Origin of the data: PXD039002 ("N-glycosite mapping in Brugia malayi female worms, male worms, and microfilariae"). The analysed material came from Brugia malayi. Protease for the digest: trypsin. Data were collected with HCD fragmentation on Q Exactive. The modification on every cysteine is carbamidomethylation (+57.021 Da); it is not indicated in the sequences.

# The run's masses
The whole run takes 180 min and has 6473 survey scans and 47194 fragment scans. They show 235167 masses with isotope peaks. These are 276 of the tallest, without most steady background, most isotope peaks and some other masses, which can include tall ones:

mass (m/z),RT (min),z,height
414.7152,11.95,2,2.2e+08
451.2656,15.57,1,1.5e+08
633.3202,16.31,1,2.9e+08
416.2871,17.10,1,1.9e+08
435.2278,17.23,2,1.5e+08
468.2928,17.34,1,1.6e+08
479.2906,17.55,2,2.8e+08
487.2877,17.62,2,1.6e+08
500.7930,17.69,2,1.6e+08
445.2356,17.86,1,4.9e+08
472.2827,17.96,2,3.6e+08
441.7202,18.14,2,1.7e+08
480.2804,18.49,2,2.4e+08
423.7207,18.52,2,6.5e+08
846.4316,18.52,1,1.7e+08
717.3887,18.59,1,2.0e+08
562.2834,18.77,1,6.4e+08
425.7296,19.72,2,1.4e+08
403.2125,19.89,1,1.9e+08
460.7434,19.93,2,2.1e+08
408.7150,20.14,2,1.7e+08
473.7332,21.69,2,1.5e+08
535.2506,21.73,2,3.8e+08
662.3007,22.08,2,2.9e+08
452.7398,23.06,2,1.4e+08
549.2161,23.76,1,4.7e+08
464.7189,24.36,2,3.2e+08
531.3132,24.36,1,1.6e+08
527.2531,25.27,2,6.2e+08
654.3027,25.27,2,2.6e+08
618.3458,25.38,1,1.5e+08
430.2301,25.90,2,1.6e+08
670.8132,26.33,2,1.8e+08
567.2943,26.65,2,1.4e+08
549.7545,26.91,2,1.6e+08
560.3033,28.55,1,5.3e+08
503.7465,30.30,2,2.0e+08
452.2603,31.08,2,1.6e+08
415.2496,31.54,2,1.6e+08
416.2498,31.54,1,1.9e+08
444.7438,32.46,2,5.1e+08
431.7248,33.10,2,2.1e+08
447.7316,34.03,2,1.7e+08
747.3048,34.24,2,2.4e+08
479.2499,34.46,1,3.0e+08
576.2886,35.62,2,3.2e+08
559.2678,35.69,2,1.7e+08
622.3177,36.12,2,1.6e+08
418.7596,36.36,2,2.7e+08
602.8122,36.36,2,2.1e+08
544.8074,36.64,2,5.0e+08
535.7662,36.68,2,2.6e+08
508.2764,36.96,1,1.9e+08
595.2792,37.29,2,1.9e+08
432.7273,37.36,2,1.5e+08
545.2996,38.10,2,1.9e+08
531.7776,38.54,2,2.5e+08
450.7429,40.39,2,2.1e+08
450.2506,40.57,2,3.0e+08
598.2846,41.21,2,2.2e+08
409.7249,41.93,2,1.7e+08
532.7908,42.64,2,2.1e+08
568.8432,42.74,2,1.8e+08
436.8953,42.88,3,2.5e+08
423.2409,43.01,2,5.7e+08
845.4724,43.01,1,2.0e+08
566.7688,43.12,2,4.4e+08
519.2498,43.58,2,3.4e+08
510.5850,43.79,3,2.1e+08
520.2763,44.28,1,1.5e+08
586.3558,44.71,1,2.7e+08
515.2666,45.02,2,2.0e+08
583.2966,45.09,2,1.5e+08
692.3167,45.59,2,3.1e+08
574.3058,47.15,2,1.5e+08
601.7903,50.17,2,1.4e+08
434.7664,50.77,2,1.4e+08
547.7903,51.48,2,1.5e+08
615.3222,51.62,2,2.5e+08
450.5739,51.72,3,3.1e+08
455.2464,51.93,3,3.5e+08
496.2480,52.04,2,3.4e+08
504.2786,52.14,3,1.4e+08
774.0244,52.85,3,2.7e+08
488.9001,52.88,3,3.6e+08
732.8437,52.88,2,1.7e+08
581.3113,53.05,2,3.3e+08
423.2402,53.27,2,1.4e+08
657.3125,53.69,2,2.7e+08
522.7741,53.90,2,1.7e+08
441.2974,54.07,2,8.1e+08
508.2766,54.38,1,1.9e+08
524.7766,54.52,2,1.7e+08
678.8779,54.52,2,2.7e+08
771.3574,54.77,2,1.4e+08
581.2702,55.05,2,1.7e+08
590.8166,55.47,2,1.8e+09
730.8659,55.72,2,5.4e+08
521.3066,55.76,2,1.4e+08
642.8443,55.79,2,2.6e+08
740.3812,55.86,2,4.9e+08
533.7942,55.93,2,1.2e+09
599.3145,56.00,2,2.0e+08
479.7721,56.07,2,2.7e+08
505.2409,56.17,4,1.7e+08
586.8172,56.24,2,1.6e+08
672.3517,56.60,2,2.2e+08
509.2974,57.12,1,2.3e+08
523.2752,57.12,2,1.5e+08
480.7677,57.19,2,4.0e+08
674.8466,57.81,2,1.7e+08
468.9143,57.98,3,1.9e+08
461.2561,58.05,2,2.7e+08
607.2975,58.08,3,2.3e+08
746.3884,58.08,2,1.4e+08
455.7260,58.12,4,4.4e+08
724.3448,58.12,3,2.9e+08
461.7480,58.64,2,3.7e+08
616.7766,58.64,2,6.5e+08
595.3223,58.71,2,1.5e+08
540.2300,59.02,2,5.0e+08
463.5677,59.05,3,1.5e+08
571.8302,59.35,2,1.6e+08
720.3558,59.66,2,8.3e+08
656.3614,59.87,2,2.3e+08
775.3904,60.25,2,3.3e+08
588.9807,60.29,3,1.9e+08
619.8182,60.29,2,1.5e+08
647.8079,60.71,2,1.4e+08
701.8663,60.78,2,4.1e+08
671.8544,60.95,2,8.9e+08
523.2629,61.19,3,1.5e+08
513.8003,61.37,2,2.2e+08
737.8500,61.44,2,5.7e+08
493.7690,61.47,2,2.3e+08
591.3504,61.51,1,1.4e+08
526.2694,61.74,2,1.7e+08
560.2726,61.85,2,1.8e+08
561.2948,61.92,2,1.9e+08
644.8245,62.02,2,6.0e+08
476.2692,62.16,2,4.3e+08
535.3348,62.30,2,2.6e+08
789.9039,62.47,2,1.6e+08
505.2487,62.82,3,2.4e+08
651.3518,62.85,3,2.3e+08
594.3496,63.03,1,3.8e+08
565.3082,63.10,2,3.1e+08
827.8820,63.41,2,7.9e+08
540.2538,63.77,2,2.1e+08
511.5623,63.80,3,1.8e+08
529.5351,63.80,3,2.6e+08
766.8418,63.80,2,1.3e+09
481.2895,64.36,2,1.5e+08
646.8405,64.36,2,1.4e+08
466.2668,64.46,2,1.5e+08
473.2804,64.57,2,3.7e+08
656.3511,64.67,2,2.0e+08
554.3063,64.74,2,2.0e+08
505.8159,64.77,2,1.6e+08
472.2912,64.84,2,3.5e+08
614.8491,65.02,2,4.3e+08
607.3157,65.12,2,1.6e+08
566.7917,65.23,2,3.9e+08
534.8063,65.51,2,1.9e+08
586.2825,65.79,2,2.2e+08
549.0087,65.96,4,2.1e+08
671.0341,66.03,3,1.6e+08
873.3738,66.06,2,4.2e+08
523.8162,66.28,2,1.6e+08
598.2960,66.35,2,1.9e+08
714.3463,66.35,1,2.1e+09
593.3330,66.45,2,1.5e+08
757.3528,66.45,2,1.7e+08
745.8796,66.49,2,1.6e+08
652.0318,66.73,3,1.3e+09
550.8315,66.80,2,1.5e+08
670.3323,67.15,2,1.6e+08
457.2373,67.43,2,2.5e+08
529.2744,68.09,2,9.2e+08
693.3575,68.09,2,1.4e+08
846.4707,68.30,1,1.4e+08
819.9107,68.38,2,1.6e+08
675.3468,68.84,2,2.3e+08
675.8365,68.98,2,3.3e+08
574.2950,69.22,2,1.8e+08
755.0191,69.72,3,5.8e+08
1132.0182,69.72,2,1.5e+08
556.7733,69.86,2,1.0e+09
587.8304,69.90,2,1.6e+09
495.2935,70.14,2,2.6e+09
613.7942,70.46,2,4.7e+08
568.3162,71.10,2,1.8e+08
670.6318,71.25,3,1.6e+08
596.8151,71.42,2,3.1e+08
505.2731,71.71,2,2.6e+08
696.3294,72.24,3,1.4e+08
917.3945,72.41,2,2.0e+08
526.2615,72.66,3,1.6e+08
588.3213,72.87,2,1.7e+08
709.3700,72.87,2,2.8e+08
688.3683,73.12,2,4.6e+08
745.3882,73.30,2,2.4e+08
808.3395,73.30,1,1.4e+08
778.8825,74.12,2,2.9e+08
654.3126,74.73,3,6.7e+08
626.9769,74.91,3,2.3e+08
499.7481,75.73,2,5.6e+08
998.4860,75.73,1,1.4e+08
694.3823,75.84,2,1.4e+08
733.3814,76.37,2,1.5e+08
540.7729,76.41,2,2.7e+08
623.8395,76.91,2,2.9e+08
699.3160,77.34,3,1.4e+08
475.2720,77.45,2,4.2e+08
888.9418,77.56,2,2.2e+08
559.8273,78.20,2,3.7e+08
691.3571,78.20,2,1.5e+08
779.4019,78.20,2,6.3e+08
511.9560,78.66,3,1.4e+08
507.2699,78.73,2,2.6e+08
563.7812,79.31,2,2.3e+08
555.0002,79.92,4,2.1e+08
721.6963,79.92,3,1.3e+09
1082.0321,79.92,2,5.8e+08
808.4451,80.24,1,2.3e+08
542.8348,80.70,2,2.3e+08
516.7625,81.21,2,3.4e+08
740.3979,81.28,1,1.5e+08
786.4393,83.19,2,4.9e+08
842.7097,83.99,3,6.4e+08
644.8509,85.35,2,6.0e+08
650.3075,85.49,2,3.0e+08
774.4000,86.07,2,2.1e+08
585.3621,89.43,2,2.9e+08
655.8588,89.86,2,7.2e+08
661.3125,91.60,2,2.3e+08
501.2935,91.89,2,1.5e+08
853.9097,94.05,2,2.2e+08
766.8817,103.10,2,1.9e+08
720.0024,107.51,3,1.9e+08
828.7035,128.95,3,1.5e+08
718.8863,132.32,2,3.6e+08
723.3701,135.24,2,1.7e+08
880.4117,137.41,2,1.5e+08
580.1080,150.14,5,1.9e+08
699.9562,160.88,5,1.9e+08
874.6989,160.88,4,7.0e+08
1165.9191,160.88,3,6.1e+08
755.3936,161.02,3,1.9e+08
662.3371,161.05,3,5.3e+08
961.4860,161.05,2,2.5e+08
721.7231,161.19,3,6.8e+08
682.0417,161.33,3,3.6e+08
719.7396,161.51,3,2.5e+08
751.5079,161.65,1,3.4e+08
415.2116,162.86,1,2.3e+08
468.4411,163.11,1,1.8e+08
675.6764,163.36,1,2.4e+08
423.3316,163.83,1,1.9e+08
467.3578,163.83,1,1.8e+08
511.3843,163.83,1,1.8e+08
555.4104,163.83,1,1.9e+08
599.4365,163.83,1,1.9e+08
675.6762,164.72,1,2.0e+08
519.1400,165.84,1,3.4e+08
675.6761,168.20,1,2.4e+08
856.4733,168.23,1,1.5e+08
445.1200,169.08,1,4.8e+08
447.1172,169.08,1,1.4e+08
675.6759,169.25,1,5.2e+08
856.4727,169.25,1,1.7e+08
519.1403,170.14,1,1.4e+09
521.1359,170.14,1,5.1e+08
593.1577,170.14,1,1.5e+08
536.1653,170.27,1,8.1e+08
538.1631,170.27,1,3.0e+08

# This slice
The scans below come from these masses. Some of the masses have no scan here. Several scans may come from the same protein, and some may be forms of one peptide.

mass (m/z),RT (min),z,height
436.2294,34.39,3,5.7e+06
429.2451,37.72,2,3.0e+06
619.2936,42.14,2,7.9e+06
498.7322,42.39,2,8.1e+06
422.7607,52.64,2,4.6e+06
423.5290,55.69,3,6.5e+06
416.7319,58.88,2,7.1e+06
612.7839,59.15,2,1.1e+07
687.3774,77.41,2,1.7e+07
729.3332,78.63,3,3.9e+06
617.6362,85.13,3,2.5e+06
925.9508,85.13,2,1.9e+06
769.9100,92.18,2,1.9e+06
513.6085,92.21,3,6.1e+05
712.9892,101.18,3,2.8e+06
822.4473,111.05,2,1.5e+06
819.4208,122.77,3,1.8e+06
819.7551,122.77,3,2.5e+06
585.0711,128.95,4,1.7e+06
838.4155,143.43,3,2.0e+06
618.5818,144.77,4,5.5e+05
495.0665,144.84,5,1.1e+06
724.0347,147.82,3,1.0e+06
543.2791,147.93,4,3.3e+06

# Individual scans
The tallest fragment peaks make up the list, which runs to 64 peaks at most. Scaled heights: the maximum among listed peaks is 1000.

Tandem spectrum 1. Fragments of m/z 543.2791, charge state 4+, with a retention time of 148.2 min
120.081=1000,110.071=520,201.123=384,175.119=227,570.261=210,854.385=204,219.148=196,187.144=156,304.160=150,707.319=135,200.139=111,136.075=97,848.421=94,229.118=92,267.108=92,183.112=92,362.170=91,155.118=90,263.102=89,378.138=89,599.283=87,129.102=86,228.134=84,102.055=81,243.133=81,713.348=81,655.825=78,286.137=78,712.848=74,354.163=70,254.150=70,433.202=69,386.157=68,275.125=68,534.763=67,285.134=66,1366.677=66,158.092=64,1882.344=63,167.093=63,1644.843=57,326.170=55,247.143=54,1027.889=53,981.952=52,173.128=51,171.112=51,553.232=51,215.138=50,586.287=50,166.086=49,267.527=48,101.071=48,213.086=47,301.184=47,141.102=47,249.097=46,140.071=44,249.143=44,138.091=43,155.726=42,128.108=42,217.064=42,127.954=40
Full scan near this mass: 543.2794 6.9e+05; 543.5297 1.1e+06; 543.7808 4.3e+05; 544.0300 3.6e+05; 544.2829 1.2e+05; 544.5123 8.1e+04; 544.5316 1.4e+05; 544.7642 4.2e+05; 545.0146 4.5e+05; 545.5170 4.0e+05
Peaks accounted for:
175.12: y1 +R
304.16: y2 +E
433.20: y3 +E
570.26: y4 +H
707.32: y5 +H
354.16: y5++
854.39: y6 +F
534.76: y8++ +TI
599.28: y9++ +E
655.83: y10++ +L
712.85: y11++ +N
848.42: y14++ +GTL
247.14: b2 +VF
362.17: b3 +D
158.09: y1-NH3
553.23: y4-NH3
219.15: a2
171.11: int(IG)
187.14: int(TL-CO)
200.14: int(LN-CO)
201.12: int(DI-CO)
215.14: int(TL)
228.13: int(LN)
229.12: int(DI)
243.13: int(LE)
249.10: int(HE-H2O)
263.10: int(FD)
267.11: int(HE)
275.13: int(HH)
285.13: int(FH)
286.14: int(DIG)
102.06: imm E
110.07: imm H
120.08: imm F
713.35: y11++ M+1
Peptide call: VFDIGTLNLETIFHHEER (confidence 99%)

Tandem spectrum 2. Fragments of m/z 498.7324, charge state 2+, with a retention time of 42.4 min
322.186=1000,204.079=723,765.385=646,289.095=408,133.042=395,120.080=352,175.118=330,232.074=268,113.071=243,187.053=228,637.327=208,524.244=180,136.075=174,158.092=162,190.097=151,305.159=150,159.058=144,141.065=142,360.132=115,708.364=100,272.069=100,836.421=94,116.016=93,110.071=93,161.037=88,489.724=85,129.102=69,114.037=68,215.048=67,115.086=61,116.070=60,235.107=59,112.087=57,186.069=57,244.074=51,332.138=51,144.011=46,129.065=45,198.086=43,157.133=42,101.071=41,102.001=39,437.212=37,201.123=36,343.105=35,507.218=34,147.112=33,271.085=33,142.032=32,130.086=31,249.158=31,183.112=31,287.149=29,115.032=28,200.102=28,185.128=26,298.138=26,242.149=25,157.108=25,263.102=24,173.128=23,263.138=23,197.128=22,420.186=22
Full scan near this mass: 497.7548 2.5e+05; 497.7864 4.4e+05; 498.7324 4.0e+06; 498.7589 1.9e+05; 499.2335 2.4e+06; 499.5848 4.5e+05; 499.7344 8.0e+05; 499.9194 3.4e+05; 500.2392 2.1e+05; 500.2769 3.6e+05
Peaks accounted for:
175.12: y1 +R
322.19: y2 +F
437.21: y3 +D
524.24: y4 +S
637.33: y5 +I
708.36: y6 +A
765.39: y7 +G
836.42: y8 +A
232.07: b2 +CA
289.10: b3 +G
360.13: b4 +A
157.11: y1-H2O
158.09: y1-NH3
305.16: y2-NH3
420.19: y3-NH3
507.22: y4-NH3
271.09: b3-H2O
133.04: a1
204.08: a2
332.14: a4
489.72: precursor-H2O++
101.07: int(AG-CO)
129.07: int(AG)
157.13: int(AI-CO)
173.13: int(IS-CO)
183.11: int(IS-H2O)
185.13: int(AI)
200.10: int(AGA)
201.12: int(IS)
235.11: int(DF-CO)
242.15: int(GAI)
263.10: int(DF)
112.09: imm R-NH3
120.08: imm F
Peptide call: CAGAISDFR (confidence 99%)

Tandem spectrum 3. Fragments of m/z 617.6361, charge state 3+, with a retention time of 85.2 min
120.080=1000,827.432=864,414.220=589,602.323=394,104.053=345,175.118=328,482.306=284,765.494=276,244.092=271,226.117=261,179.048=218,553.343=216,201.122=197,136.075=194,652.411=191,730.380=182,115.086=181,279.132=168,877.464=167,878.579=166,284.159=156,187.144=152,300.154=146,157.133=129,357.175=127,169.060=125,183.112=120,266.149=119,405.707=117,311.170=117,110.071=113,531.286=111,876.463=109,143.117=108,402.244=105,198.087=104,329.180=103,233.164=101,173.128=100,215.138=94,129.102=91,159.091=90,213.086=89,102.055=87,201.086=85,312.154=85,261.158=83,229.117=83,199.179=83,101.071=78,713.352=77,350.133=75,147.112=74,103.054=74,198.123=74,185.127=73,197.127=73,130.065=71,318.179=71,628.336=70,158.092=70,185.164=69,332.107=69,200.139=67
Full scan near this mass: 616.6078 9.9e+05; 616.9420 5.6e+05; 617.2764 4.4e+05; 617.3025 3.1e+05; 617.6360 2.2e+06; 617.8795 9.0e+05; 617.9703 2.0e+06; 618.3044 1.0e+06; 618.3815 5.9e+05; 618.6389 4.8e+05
Peaks accounted for:
175.12: y1 +R
402.24: y3 +NL
531.29: y4 +E
266.15: y4++
602.32: y5 +A
730.38: y6 +Q
827.43: y7 +P
414.22: y7++
201.12: b2 +IS
158.09: y1-NH3
713.35: y6-NH3
405.71: y7-NH3++
183.11: b2-H2O
284.16: b3-H2O
173.13: a2
187.14: int(TI-CO)
197.13: int(TI-H2O)
198.12: int(PQ-CO)
201.09: int(AE)
215.14: int(TI)
226.12: int(PQ)
332.11: int(ESD)
350.13: int(SDF)
101.07: imm Q
102.06: imm E
104.05: imm M
120.08: imm F
Peptide call: ISTIESDFMPQAENLR (confidence 90%)
Likely also present: GDAIILVAPPLR (2+), giving b3 244.09, b4 357.18, y4 482.31, y5 553.34, y6 652.41, y7 765.49, y8 878.58

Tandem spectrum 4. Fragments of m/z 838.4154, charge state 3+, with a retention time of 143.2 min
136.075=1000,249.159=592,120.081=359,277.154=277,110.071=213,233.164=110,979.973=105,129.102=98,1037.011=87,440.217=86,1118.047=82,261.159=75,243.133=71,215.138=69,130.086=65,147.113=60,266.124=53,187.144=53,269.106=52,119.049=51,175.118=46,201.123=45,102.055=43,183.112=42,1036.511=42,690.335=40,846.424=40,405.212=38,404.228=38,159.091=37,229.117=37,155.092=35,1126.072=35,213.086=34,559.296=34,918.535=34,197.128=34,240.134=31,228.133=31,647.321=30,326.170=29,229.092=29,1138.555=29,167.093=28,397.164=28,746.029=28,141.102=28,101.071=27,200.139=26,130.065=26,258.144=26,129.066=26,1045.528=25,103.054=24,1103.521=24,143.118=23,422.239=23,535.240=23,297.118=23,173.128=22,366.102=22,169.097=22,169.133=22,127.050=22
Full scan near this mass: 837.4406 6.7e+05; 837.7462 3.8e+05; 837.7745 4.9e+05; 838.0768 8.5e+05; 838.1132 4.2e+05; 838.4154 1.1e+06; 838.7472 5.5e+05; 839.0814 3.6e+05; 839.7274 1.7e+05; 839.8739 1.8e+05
Peaks accounted for:
147.11: y1 +K
422.24: y3 +QF
559.30: y4 +H
690.34: y5 +M
846.42: y7 +GV
1103.52: y9 +EQ
979.97: y17++
1036.51: y18++ +L
1118.05: y19++ +Y
277.15: b2 +YL
440.22: b3 +Y
129.10: y1-H2O
130.09: y1-NH3
404.23: y3-H2O
405.21: y3-NH3
249.16: a2
187.14: int(TI-CO)
197.13: int(TI-H2O)
200.14: int(NL-CO)
215.14: int(TI)
228.13: int(NL)
229.09: int(NN)
243.13: int(LE)
266.12: int(HQ)
269.11: int(MH)
397.16: int(MHQ)
101.07: imm Q
102.06: imm E
110.07: imm H
120.08: imm F
136.08: imm Y
1037.01: y18++ M+1
Peptide call: YLYLGNNNLETIEQGVMHQFK at M+2 (confidence 90%)

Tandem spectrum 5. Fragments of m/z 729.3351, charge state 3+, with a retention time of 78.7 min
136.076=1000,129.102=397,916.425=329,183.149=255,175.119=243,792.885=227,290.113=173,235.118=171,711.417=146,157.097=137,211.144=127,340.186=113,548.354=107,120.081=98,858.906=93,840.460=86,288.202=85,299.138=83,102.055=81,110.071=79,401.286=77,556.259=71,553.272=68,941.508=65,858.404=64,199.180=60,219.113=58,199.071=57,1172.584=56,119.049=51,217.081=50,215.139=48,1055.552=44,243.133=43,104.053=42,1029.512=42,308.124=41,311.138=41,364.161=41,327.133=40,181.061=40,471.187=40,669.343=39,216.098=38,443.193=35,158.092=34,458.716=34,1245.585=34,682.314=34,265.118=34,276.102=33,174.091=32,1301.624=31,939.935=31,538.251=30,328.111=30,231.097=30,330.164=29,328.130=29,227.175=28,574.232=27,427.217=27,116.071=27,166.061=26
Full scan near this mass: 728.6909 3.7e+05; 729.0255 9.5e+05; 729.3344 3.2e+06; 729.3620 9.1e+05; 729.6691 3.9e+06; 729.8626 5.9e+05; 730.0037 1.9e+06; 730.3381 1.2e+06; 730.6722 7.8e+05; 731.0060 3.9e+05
Peaks accounted for:
175.12: y1 +R
553.27: y4 +YSQ
682.31: y5 +E
916.43: y7 +PH
458.72: y7++
1029.51: y8 +I
1245.59: y10 +SE
792.89: y13++ +PLE
858.40: y14++ +M
939.94: y15++ +Y
308.12: b3 +GSY
471.19: b4 +Y
158.09: y1-NH3
290.11: b3-H2O
443.19: a4
183.15: int(PL-CO)
199.07: int(ES-H2O)
211.14: int(PL)
215.14: int(LE-CO)
216.10: int(SQ)
217.08: int(ES)
235.12: int(PH)
243.13: int(LE)
299.14: int(YY-CO)
327.13: int(YY)
330.16: int(LES)
340.19: int(PLE)
364.16: int(PHE)
427.22: int(PLES)
556.26: int(PLESE)
669.34: int(PLESEI)
102.06: imm E
104.05: imm M
110.07: imm H
136.08: imm Y
858.91: y14++ M+1
Peptide call: GSYYMPLESEIPHEYSQR (confidence 99%)

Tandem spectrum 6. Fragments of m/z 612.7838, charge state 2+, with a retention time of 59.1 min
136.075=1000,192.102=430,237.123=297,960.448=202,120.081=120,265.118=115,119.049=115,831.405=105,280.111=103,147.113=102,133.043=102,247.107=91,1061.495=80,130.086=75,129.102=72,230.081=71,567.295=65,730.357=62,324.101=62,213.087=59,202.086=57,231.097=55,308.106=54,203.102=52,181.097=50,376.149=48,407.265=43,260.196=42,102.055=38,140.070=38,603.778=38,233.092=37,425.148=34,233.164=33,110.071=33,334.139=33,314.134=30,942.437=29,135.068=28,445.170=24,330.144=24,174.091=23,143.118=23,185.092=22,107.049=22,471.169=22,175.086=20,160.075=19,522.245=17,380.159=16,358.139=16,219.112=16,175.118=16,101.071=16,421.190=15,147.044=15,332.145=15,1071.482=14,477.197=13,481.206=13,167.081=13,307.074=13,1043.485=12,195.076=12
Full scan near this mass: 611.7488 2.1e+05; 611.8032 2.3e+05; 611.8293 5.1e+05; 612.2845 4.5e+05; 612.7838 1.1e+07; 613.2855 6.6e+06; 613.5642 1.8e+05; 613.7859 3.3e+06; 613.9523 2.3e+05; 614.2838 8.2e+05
Peaks accounted for:
147.11: y1 +K
260.20: y2 +I
407.27: y3 +F
567.30: y4 +C
730.36: y5 +Y
831.41: y6 +T
960.45: y7 +E
1061.50: y8 +T
265.12: b2 +YT
129.10: y1-H2O
130.09: y1-NH3
942.44: y7-H2O
1043.49: y8-H2O
522.25: y8-H2O++
247.11: b2-H2O
376.15: b3-H2O
477.20: b4-H2O
237.12: a2
603.78: precursor-H2O++
203.10: int(TE-CO)
213.09: int(TE-H2O)
231.10: int(TE)
280.11: int(CF-CO)
308.11: int(CF)
314.13: int(TET-H2O)
324.10: int(YC)
332.15: int(TET)
421.19: int(CFI)
425.15: int(TYC)
471.17: int(YCF)
102.06: imm E
120.08: imm F
133.04: imm C(cam)
136.08: imm Y
Peptide call: YTETYCFIK (confidence 99%)

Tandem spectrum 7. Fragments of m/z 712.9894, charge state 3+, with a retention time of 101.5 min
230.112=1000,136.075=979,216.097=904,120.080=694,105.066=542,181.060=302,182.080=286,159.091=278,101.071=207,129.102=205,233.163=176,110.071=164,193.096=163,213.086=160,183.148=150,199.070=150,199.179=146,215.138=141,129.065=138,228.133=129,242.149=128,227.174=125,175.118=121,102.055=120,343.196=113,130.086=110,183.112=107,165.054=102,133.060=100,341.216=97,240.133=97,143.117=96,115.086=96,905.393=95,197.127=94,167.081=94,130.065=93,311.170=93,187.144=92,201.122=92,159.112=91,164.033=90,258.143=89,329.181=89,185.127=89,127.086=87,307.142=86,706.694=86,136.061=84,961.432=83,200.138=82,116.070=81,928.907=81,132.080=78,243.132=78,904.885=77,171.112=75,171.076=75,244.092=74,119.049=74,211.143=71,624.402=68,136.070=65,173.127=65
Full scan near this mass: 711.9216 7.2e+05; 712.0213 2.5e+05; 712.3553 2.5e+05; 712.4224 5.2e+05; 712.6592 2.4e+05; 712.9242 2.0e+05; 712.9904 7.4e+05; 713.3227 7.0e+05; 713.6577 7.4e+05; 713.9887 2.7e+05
Peaks accounted for: -
Peptide call: unidentified

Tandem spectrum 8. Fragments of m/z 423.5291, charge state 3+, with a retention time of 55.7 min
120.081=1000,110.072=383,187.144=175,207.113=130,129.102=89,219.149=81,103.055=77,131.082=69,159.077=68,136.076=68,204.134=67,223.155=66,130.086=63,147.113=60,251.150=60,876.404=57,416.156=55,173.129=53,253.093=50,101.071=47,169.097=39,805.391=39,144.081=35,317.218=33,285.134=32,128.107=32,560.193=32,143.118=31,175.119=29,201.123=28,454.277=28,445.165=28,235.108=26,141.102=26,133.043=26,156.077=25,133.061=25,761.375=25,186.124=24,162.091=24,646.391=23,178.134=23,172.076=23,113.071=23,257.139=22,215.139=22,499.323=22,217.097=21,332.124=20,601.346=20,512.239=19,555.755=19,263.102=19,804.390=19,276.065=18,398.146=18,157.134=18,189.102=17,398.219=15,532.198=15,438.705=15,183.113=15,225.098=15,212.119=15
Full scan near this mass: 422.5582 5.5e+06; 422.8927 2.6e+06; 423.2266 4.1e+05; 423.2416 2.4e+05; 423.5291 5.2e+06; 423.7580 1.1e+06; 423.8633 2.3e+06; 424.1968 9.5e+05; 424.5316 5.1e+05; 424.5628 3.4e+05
Peaks accounted for:
147.11: y1 +K
204.13: y2 +G
317.22: y3 +L
454.28: y4 +H
601.35: y5 +F
761.38: y6 +C
876.40: y7 +D
438.71: y7++
512.24: y8++ +F
555.76: y9++ +S
159.08: b2 +TG
129.10: y1-H2O
130.09: y1-NH3
186.12: y2-H2O
131.08: a2
207.11: int(SF-CO)
217.10: int(SF-H2O)
223.16: int(HL-CO)
235.11: int(SF)
251.15: int(HL)
257.14: int(FH-CO)
263.10: int(FD)
276.07: int(DC)
285.13: int(FH)
398.22: int(FHL)
445.17: int(CFH)
560.19: int(DCFH)
110.07: imm H
120.08: imm F
133.04: imm C(cam)
Peptide call: TGSFDCFHLGK (confidence 99%)

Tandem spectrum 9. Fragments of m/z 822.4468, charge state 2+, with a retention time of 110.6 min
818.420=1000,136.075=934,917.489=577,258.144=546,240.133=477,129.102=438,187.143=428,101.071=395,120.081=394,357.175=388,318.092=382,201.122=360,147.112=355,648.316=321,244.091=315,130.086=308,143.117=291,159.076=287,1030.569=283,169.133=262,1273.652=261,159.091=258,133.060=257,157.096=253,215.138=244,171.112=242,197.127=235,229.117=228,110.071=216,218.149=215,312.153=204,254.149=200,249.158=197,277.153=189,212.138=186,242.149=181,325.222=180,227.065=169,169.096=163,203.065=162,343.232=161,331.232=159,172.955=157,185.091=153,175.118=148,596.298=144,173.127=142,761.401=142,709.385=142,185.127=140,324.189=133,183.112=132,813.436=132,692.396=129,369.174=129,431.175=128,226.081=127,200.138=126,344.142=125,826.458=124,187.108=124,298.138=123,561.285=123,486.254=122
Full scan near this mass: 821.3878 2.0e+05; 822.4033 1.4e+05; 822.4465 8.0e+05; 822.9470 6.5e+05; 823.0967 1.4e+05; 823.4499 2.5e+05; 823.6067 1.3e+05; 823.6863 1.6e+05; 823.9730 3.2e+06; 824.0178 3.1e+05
Peaks accounted for:
147.11: y1 +K
218.15: y2 +A
331.23: y3 +L
561.29: y5 +DD
648.32: y6 +S
761.40: y7 +L
818.42: y8 +G
917.49: y9 +V
1030.57: y10 +L
1273.65: y12 +DQ
157.10: b2 +VG
258.14: b3 +T
486.25: b5 +LD
826.46: b8 +QLV
130.09: y1-NH3
200.14: y2-H2O
201.12: y2-NH3
240.13: b3-H2O
596.30: b6-H2O
709.39: b7-H2O
129.10: a2
813.44: precursor-H2O++
318.09: int(SDD)
344.14: int(DDL)
357.18: int(LDQ)
431.18: int(LSDD)
101.07: imm Q
Peptide call: VGTLDQLVGLSDDLAK (confidence 99%)

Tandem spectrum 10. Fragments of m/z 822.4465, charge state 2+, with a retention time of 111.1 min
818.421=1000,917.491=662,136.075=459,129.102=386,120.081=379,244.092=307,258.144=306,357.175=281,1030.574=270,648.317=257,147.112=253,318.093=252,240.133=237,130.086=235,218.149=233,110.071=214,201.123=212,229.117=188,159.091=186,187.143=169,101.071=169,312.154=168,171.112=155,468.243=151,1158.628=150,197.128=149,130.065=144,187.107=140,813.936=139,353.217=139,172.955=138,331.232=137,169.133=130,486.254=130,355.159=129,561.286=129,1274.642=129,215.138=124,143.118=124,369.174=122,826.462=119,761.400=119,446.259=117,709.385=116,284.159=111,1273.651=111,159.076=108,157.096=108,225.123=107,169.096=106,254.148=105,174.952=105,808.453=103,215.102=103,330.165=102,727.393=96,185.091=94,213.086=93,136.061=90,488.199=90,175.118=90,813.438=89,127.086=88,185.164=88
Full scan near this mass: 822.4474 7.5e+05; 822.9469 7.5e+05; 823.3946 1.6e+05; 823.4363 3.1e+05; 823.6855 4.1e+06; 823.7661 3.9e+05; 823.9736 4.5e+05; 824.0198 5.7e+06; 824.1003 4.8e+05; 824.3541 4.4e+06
Same precursor as scan 9. Shared peaks include scan 9's y3, y5, y6, y7, y8, y9, y10 and y12.
Peaks accounted for:
147.11: y1 +K
218.15: y2 +A
331.23: y3 +L
446.26: y4 +D
561.29: y5 +D
648.32: y6 +S
761.40: y7 +L
818.42: y8 +G
917.49: y9 +V
1030.57: y10 +L
1158.63: y11 +Q
1273.65: y12 +D
157.10: b2 +VG
258.14: b3 +T
486.25: b5 +LD
727.39: b7 +QL
826.46: b8 +V
130.09: y1-NH3
201.12: y2-NH3
240.13: b3-H2O
353.22: b4-H2O
468.24: b5-H2O
709.39: b7-H2O
808.45: b8-H2O
129.10: a2
813.44: precursor-H2O++
813.94: precursor-NH3++
143.12: int(GL-CO)
159.08: int(GT)
171.11: int(GL)
187.14: int(TL-CO)
197.13: int(TL-H2O)
215.14: int(TL)
229.12: int(LD)
244.09: int(DQ)
312.15: int(TLD-H2O)
318.09: int(SDD)
330.17: int(TLD)
357.18: int(LDQ)
101.07: imm Q
Peptide call: VGTLDQLVGLSDDLAK (confidence 99%)

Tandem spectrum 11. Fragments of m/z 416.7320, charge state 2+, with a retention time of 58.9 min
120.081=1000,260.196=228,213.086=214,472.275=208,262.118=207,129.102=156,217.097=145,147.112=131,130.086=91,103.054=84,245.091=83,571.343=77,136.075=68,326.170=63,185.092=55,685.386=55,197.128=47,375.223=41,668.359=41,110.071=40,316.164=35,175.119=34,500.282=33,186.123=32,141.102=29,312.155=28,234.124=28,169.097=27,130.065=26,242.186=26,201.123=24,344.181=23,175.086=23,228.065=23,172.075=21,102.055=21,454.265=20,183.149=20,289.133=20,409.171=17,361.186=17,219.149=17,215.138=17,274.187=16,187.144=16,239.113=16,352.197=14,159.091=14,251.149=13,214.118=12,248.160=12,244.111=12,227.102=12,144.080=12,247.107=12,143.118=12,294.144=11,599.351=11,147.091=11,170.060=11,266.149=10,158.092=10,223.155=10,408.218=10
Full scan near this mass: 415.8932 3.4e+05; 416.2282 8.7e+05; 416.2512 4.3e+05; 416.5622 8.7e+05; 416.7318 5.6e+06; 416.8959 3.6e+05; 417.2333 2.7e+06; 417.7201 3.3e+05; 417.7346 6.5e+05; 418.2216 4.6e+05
Peaks accounted for:
147.11: y1 +K
260.20: y2 +L
375.22: y3 +D
472.28: y4 +P
571.34: y5 +V
685.39: y6 +N
262.12: b2 +FN
361.19: b3 +V
129.10: y1-H2O
130.09: y1-NH3
242.19: y2-H2O
454.27: y4-H2O
668.36: y6-NH3
245.09: b2-NH3
234.12: a2
408.22: precursor-NH3++
185.09: int(PD-CO)
186.12: int(NV-CO)
197.13: int(VP)
213.09: int(PD)
214.12: int(NV)
312.16: int(VPD)
326.17: int(PDL)
120.08: imm F
Peptide call: FNVPDLK (confidence 99%)

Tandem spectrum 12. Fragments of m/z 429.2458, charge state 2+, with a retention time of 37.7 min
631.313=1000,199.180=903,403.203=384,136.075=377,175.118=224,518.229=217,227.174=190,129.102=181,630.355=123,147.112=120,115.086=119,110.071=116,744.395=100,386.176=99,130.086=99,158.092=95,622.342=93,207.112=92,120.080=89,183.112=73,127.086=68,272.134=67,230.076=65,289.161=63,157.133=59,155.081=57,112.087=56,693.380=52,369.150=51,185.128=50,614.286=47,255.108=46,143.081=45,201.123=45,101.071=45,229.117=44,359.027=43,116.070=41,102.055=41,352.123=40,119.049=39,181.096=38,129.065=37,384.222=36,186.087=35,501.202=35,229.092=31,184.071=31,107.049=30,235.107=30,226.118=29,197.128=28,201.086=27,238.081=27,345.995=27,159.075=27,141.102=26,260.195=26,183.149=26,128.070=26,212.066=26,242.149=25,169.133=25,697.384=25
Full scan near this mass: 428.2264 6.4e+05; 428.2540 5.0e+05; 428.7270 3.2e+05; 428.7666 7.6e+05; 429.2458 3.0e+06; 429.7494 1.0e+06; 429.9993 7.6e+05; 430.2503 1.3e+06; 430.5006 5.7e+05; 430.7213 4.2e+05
Peaks accounted for:
175.12: y1 +R
289.16: y2 +N
403.20: y3 +N
518.23: y4 +D
631.31: y5 +L
744.40: y6 +I
227.17: b2 +LI
158.09: y1-NH3
272.13: y2-NH3
386.18: y3-NH3
501.20: y4-NH3
614.29: y5-NH3
199.18: a2
201.12: int(LD-CO)
229.09: int(NN)
229.12: int(LD)
230.08: int(DN)
112.09: imm R-NH3
Peptide call: LILDNNR (confidence 99%)

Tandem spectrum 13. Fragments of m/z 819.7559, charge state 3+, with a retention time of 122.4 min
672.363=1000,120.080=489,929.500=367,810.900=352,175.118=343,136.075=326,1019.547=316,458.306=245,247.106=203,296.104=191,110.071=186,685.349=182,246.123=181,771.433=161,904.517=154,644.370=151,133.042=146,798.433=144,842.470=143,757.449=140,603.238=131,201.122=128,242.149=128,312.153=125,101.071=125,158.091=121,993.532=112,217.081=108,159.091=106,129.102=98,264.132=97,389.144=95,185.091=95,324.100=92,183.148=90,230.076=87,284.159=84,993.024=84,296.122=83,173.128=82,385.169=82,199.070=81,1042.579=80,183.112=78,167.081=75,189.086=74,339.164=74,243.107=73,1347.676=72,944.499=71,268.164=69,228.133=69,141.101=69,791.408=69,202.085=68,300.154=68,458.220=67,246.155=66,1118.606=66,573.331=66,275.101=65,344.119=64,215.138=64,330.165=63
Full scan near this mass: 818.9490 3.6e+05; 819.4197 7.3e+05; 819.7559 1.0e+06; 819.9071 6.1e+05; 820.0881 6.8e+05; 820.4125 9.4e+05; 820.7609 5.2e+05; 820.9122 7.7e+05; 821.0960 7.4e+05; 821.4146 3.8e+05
Peaks accounted for:
175.12: y1 +R
672.36: y6
771.43: y7 +V
842.47: y8 +A
929.50: y9 +S
1042.58: y10 +L
217.08: b2 +DT
330.17: b3 +L
458.22: b4 +Q
685.35: b6 +NL
798.43: b7 +I
158.09: y1-NH3
199.07: b2-H2O
312.15: b3-H2O
189.09: a2
268.16: int(AVP)
284.16: int(VPS)
344.12: int(DNN)
385.17: int(PSEA)
101.07: imm Q
133.04: imm C(cam)
Peptide call: DTLQNLILDNNCLSAVPSEALR at M+1 (confidence 98%)

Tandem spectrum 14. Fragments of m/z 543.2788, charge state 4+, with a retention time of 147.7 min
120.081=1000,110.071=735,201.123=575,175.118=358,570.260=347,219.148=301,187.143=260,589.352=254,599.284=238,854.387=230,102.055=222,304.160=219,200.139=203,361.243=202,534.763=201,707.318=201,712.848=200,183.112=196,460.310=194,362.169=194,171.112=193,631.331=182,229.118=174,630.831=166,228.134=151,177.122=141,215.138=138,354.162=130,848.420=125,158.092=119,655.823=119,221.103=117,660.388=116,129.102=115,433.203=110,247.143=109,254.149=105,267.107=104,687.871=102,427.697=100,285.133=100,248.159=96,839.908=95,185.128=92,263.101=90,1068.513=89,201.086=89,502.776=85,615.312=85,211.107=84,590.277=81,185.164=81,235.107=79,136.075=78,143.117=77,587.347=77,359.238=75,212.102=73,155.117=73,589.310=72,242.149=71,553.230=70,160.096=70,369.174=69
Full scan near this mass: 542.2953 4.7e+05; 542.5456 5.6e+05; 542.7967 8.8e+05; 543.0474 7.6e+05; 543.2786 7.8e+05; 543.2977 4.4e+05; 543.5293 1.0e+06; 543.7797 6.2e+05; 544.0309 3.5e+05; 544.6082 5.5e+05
Same precursor as scan 1. The peaks in common include that scan's y5, y5++, y6, y8++, y9++, y10++, y11++ and y14++.
Peaks accounted for:
175.12: y1 +R
304.16: y2 +E
433.20: y3 +E
570.26: y4 +H
707.32: y5 +H
354.16: y5++
854.39: y6 +F
427.70: y6++
1068.51: y8 +TI
534.76: y8++
599.28: y9++ +E
655.82: y10++ +L
712.85: y11++ +N
848.42: y14++ +GTL
247.14: b2 +VF
362.17: b3 +D
158.09: y1-NH3
553.23: y4-NH3
590.28: y9-H2O++
839.91: y14-NH3++
615.31: b6-H2O
219.15: a2
143.12: int(IG-CO)
171.11: int(IG)
187.14: int(TL-CO)
200.14: int(LN-CO)
201.12: int(DI-CO)
215.14: int(TL)
228.13: int(LN)
229.12: int(DI)
235.11: int(FD-CO)
263.10: int(FD)
267.11: int(HE)
285.13: int(FH)
102.06: imm E
110.07: imm H
120.08: imm F
Peptide call: VFDIGTLNLETIFHHEER (confidence 99%)

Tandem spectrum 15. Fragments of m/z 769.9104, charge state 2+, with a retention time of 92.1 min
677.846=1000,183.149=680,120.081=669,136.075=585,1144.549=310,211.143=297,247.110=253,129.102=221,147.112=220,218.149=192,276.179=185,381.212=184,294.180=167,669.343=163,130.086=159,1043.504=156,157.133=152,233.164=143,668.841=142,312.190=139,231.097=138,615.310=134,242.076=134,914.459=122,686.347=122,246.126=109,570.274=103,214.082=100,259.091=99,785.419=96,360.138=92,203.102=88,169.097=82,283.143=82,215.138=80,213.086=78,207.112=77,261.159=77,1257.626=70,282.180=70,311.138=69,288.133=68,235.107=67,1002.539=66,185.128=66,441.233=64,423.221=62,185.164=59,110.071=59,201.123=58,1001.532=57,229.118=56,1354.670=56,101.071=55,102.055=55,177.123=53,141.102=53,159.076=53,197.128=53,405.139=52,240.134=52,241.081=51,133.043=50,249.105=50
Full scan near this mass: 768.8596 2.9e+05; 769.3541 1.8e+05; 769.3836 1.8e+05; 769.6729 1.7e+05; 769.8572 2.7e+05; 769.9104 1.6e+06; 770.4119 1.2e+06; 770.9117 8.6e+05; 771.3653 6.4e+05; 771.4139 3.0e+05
Peaks accounted for:
147.11: y1 +K
218.15: y2 +A
381.21: y3 +Y
615.31: y5 +SF
686.35: y6 +A
785.42: y7 +V
914.46: y8 +E
1043.50: y9 +E
1144.55: y10 +T
1257.63: y11 +L
677.85: y12++ +P
185.13: b2 +LA
282.18: b3 +P
129.10: y1-H2O
130.09: y1-NH3
201.12: y2-NH3
668.84: y12-H2O++
157.13: a2
141.10: int(AP-CO)
159.08: int(AS)
169.10: int(AP)
183.15: int(PL-CO)
197.13: int(LT-H2O)
203.10: int(TE-CO)
207.11: int(SF-CO)
211.14: int(PL)
213.09: int(TE-H2O)
215.14: int(LT)
229.12: int(EV)
231.10: int(TE)
235.11: int(SF)
241.08: int(EE-H2O)
259.09: int(EE)
283.14: int(FY-CO)
294.18: int(PLT-H2O)
311.14: int(FY)
312.19: int(PLT)
360.14: int(TEE)
441.23: int(PLTE)
570.27: int(PLTEE)
669.34: int(PLTEEV)
102.06: imm E
120.08: imm F
136.08: imm Y
Peptide call: LAPLTEEVASFYAK (confidence 99%)

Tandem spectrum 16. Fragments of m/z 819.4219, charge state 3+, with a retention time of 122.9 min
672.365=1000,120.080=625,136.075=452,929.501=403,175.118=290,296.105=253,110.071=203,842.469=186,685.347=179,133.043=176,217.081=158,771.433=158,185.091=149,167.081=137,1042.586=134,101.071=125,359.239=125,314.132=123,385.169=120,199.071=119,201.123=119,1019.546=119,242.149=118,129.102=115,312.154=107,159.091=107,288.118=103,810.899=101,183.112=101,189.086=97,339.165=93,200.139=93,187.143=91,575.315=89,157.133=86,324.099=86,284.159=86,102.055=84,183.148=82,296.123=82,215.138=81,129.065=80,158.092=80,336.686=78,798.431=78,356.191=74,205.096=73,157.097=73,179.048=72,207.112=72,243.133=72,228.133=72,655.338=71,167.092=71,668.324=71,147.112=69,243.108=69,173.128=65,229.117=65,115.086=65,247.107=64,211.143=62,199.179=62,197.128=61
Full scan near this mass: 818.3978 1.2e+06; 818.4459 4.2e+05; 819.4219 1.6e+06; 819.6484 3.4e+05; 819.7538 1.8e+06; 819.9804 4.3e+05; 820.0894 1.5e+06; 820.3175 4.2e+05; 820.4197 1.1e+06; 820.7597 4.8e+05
Peaks accounted for:
175.12: y1 +R
359.24: y3 +AL
575.32: y5 +SE
672.37: y6 +P
336.69: y6++
771.43: y7 +V
842.47: y8 +A
929.50: y9 +S
1042.59: y10 +L
217.08: b2 +DT
685.35: b6
798.43: b7 +I
158.09: y1-NH3
655.34: y6-NH3
199.07: b2-H2O
312.15: b3-H2O
668.32: b6-NH3
189.09: a2
284.16: int(VPS)
288.12: int(SEA)
296.12: int(PSE-H2O)
314.13: int(PSE)
356.19: int(LQN)
385.17: int(PSEA)
101.07: imm Q
102.06: imm E
133.04: imm C(cam)
Peptide call: DTLQNLILDNNCLSAVPSEALR (confidence 99%)

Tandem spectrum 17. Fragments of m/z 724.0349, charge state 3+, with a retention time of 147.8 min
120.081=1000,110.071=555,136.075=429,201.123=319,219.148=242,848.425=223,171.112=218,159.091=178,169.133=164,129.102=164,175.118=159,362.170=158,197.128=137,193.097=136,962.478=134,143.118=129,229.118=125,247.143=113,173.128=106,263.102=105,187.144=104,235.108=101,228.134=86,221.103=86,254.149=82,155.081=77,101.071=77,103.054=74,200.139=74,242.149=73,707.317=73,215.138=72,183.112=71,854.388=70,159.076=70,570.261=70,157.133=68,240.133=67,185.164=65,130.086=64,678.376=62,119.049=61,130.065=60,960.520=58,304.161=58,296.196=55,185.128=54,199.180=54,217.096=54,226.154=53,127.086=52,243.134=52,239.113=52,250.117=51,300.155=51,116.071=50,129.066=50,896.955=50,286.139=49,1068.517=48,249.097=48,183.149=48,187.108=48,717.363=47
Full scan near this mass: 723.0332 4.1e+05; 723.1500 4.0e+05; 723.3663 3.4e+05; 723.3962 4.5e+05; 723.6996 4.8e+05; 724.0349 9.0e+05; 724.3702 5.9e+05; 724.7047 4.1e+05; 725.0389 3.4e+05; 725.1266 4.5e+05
Same neutral mass as scan 14, at another charge and at about the same time. Shared peaks include scan 14's b3, y1, y2, y4, y5, y6, y8 and y14++.
Peaks accounted for:
175.12: y1 +R
304.16: y2 +E
570.26: y4 +HE
707.32: y5 +H
854.39: y6 +F
1068.52: y8 +TI
848.43: y14++
962.48: y16++ +DI
247.14: b2 +VF
362.17: b3 +D
219.15: a2
286.14: int(DIG)
110.07: imm H
120.08: imm F
Peptide call: VFDIGTLNLETIFHHEER (confidence 99%)

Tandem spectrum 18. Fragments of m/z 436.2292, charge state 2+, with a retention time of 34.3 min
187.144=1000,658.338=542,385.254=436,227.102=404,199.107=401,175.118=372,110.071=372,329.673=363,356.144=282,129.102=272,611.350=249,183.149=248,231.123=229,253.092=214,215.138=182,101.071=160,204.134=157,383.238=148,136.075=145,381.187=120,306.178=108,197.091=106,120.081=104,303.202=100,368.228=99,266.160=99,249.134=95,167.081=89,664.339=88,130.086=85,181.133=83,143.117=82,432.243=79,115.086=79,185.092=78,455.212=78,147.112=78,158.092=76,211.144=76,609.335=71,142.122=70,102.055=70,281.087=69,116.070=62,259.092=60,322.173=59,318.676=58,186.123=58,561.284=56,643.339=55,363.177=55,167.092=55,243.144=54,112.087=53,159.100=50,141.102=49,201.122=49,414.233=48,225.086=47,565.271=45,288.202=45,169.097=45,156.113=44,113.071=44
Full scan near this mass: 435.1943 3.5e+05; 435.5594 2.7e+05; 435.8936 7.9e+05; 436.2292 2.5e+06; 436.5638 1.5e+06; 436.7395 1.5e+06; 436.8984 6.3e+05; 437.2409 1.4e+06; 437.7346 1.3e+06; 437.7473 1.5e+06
Peaks accounted for:
175.12: y1 +R
288.20: y2 +I
227.10: b2 +EP
455.21: b4 +ID
158.09: y1-NH3
322.17: b3-H2O
102.06: a1
199.11: a2
112.09: imm R-NH3
Peptide call: EPIDEIR (confidence 35%); else IPDEELR (confidence 10%); else something else (confidence 55%)

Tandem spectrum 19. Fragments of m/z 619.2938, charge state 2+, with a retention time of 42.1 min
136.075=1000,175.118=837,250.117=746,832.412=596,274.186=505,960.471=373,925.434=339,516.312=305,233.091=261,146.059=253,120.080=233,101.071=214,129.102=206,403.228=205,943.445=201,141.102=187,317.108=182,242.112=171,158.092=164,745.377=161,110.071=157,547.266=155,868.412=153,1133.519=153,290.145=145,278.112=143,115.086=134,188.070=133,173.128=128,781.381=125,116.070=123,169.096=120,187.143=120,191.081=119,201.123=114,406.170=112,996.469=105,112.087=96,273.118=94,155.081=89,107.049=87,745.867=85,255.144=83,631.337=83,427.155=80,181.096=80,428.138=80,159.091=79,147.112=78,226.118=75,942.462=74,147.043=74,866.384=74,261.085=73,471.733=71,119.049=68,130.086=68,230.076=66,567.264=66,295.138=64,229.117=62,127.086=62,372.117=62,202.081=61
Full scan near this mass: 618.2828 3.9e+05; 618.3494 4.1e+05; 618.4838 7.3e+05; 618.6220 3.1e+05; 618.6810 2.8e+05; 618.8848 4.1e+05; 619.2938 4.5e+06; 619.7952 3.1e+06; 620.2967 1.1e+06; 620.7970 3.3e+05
Peaks accounted for:
175.12: y1 +R
290.15: y2 +D
403.23: y3 +I
516.31: y4 +I
631.34: y5 +D
745.38: y6 +N
832.41: y7 +S
960.47: y8 +Q
278.11: b2 +NY
406.17: b3 +Q
158.09: y1-NH3
273.12: y2-NH3
942.46: y8-H2O
943.45: y8-NH3
471.73: y8-H2O++
261.09: b2-NH3
250.12: a2
201.12: int(DI-CO)
202.08: int(SN)
229.12: int(DI)
230.08: int(ND)
317.11: int(SND)
101.07: imm Q
112.09: imm R-NH3
136.08: imm Y
Peptide call: NYQSNDIIDR (confidence 99%)

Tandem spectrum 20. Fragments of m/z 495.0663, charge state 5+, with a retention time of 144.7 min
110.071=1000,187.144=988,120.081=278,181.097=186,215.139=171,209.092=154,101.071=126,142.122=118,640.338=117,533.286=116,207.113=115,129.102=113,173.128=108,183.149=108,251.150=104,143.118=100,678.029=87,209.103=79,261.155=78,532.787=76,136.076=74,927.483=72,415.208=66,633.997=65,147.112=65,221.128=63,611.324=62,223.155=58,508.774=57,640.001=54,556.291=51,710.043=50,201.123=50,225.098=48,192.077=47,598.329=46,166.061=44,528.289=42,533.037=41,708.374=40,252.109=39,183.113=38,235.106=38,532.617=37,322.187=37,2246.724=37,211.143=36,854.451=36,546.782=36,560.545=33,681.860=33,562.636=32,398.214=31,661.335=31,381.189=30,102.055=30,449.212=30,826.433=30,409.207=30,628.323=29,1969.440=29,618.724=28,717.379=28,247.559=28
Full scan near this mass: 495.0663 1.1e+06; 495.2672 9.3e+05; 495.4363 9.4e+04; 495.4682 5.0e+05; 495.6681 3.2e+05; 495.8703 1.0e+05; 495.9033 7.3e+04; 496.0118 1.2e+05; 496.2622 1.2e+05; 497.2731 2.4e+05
Peaks accounted for:
147.11: y1 +K
261.16: y2 +N
398.21: y3 +H
598.33: y5 +LS
826.43: y7 +LD
927.48: y8 +T
681.86: y12++
640.00: y17+++
710.04: y19+++ +PL
215.14: b2 +TI
129.10: y1-H2O
381.19: y3-NH3
187.14: a2
173.13: int(LS-CO)
183.11: int(LS-H2O)
183.15: int(PL-CO)
201.12: int(LS)
207.11: int(SF-CO)
209.10: int(AH)
211.14: int(PL)
223.16: int(HL-CO)
225.10: int(SH)
235.11: int(SF)
251.15: int(HL)
252.11: int(HN)
322.19: int(AHL)
102.06: imm E
110.07: imm H
120.08: imm F
640.34: y17+++ M+1
Peptide call: TIEPLSFAHLANLHTLDLSHNK (confidence 99%)

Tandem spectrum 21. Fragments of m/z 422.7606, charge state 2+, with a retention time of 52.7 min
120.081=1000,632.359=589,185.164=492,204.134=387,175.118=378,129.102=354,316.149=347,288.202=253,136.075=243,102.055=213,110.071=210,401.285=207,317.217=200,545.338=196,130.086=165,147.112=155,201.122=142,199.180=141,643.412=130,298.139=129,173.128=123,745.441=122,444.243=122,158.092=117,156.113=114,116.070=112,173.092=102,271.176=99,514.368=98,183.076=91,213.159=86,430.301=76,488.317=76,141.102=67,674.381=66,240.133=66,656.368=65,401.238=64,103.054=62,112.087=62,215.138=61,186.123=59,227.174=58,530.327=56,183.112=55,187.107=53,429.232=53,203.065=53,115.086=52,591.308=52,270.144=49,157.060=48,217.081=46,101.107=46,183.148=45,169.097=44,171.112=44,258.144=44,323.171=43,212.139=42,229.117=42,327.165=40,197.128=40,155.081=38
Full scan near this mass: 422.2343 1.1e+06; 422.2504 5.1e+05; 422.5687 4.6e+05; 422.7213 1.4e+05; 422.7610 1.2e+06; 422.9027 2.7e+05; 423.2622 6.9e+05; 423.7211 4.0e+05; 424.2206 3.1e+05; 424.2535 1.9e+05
Peaks accounted for:
147.11: y1 +K
204.13: y2 +G
317.22: y3 +I
430.30: y4 +I
632.36: y6 +SD
745.44: y7 +L
213.16: b2 +VL
129.10: y1-H2O
130.09: y1-NH3
186.12: y2-H2O
187.11: y2-NH3
185.16: a2
298.14: int(LSD-H2O)
316.15: int(LSD)
429.23: int(LSDI)
101.11: imm K
Peptide call: VLSDIIGK (confidence 99%)

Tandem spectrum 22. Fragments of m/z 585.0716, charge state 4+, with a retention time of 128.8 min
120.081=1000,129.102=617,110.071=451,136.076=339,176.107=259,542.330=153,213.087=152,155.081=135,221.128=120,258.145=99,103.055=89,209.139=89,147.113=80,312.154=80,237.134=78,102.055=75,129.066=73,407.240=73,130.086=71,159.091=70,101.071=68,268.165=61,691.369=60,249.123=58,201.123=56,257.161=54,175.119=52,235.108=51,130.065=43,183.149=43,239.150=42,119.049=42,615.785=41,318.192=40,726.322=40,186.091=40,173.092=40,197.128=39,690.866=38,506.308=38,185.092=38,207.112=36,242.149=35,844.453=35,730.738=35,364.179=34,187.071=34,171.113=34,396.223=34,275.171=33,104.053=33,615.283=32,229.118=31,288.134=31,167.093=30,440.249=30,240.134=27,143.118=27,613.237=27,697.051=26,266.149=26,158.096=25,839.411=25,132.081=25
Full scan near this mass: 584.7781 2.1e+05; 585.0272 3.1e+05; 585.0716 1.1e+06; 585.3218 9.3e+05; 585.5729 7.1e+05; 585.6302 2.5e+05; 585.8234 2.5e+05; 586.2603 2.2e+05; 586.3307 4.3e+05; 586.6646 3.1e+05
Peaks accounted for: -
Peptide call: unknown

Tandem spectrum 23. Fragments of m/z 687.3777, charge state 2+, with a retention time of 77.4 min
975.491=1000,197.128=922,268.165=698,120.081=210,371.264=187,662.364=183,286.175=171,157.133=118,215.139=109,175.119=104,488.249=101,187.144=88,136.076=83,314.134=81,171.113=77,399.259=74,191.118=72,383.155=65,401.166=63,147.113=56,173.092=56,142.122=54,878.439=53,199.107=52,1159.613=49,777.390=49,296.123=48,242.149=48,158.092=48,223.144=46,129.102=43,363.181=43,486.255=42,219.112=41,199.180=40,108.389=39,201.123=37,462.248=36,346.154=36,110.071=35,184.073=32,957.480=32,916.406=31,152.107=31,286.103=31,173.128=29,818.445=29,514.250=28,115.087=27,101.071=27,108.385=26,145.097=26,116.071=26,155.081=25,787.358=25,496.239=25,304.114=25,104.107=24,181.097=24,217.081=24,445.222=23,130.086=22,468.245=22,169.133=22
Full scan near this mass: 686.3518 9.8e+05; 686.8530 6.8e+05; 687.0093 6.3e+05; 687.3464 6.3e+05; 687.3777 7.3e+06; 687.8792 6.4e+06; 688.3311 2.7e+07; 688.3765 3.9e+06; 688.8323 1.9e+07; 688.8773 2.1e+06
Peaks accounted for:
175.12: y1 +R
363.18: y3 +GM
462.25: y4 +V
662.36: y6 +SL
777.39: y7 +D
878.44: y8 +T
975.49: y9 +P
488.25: y9++
1159.61: y11 +AI
215.14: b2 +LT
286.18: b3 +A
399.26: b4 +I
158.09: y1-NH3
346.15: y3-NH3
445.22: y4-NH3
957.48: y9-H2O
197.13: b2-H2O
268.17: b3-H2O
187.14: a2
371.26: a4
145.10: int(TA-CO)
155.08: int(TA-H2O)
171.11: int(PT-CO)
173.09: int(TA)
173.13: int(SL-CO)
181.10: int(PT-H2O)
199.11: int(PT)
201.12: int(SL)
217.08: int(TD)
286.10: int(TDS-H2O)
296.12: int(PTD-H2O)
304.11: int(TDS)
314.13: int(PTD)
401.17: int(PTDS)
514.25: int(PTDSL)
Peptide call: LTAIPTDSLVGMR (confidence 99%)

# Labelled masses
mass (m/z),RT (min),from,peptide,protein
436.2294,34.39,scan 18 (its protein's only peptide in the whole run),EPIDEIR (only a guess),"Bma-polg-1, if the peptide is right (rests on one peptide)"
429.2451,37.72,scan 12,LILDNNR,Bma-sym-1
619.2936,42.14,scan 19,NYQSNDIIDR,Bma-inx-5
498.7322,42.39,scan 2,CAGAISDFR,Bma-inx-5
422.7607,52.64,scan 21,VLSDIIGK,bma-vha-11
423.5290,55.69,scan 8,TGSFDCFHLGK,Bma-inx-5
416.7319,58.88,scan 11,FNVPDLK,bma-vha-11
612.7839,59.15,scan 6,YTETYCFIK,Bma-inx-5
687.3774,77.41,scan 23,LTAIPTDSLVGMR,Bma-sym-1
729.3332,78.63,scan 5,GSYYMPLESEIPHEYSQR,Bma-inx-5
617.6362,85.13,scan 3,ISTIESDFMPQAENLR,Bma-sym-1
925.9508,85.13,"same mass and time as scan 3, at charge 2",ISTIESDFMPQAENLR,Bma-sym-1
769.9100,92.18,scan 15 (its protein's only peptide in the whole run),LAPLTEEVASFYAK,bma-top-1 (rests on one peptide)
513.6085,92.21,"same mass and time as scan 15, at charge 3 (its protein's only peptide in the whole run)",LAPLTEEVASFYAK,bma-top-1 (rests on one peptide)
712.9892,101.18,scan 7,unknown,-
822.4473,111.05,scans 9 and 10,VGTLDQLVGLSDDLAK,bma-vha-11
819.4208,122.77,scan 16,DTLQNLILDNNCLSAVPSEALR,Bma-sym-1
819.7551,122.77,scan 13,DTLQNLILDNNCLSAVPSEALR at M+1,Bma-sym-1
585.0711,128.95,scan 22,unknown,-
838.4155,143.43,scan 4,YLYLGNNNLETIEQGVMHQFK at M+2,Bma-sym-1
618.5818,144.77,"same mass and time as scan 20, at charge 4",TIEPLSFAHLANLHTLDLSHNK,Bma-sym-1
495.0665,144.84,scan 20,TIEPLSFAHLANLHTLDLSHNK,Bma-sym-1
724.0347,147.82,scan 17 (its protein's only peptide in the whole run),VFDIGTLNLETIFHHEER,Bm2964 (A0A0I9N5M5) (rests on one peptide)
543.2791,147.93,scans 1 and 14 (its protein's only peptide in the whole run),VFDIGTLNLETIFHHEER,Bm2964 (A0A0I9N5M5) (rests on one peptide)

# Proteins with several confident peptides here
- Scans 2, 5, 6, 8 and 19: 5 peptides of Innexin (Bma-inx-5, A0A0J9XST8). These scans cover residues 15-24, 66-92, 174-184 and 319-327 of its 407 residues.
- Scans 3, 4, 12, 13, 16, 20 and 23: 6 peptides of BMA-SYM-1 (Bma-sym-1, A0A0K0J7D6). These scans cover residues 89-95, 121-133, 182-203, 242-278 and 363-384 of its 603 residues.
- Scans 9, 10, 11 and 21: 3 peptides of V-type proton ATPase subunit C (bma-vha-11, A0A0K0IZV8). These scans cover residues 94-116 and 176-183 of its 440 residues.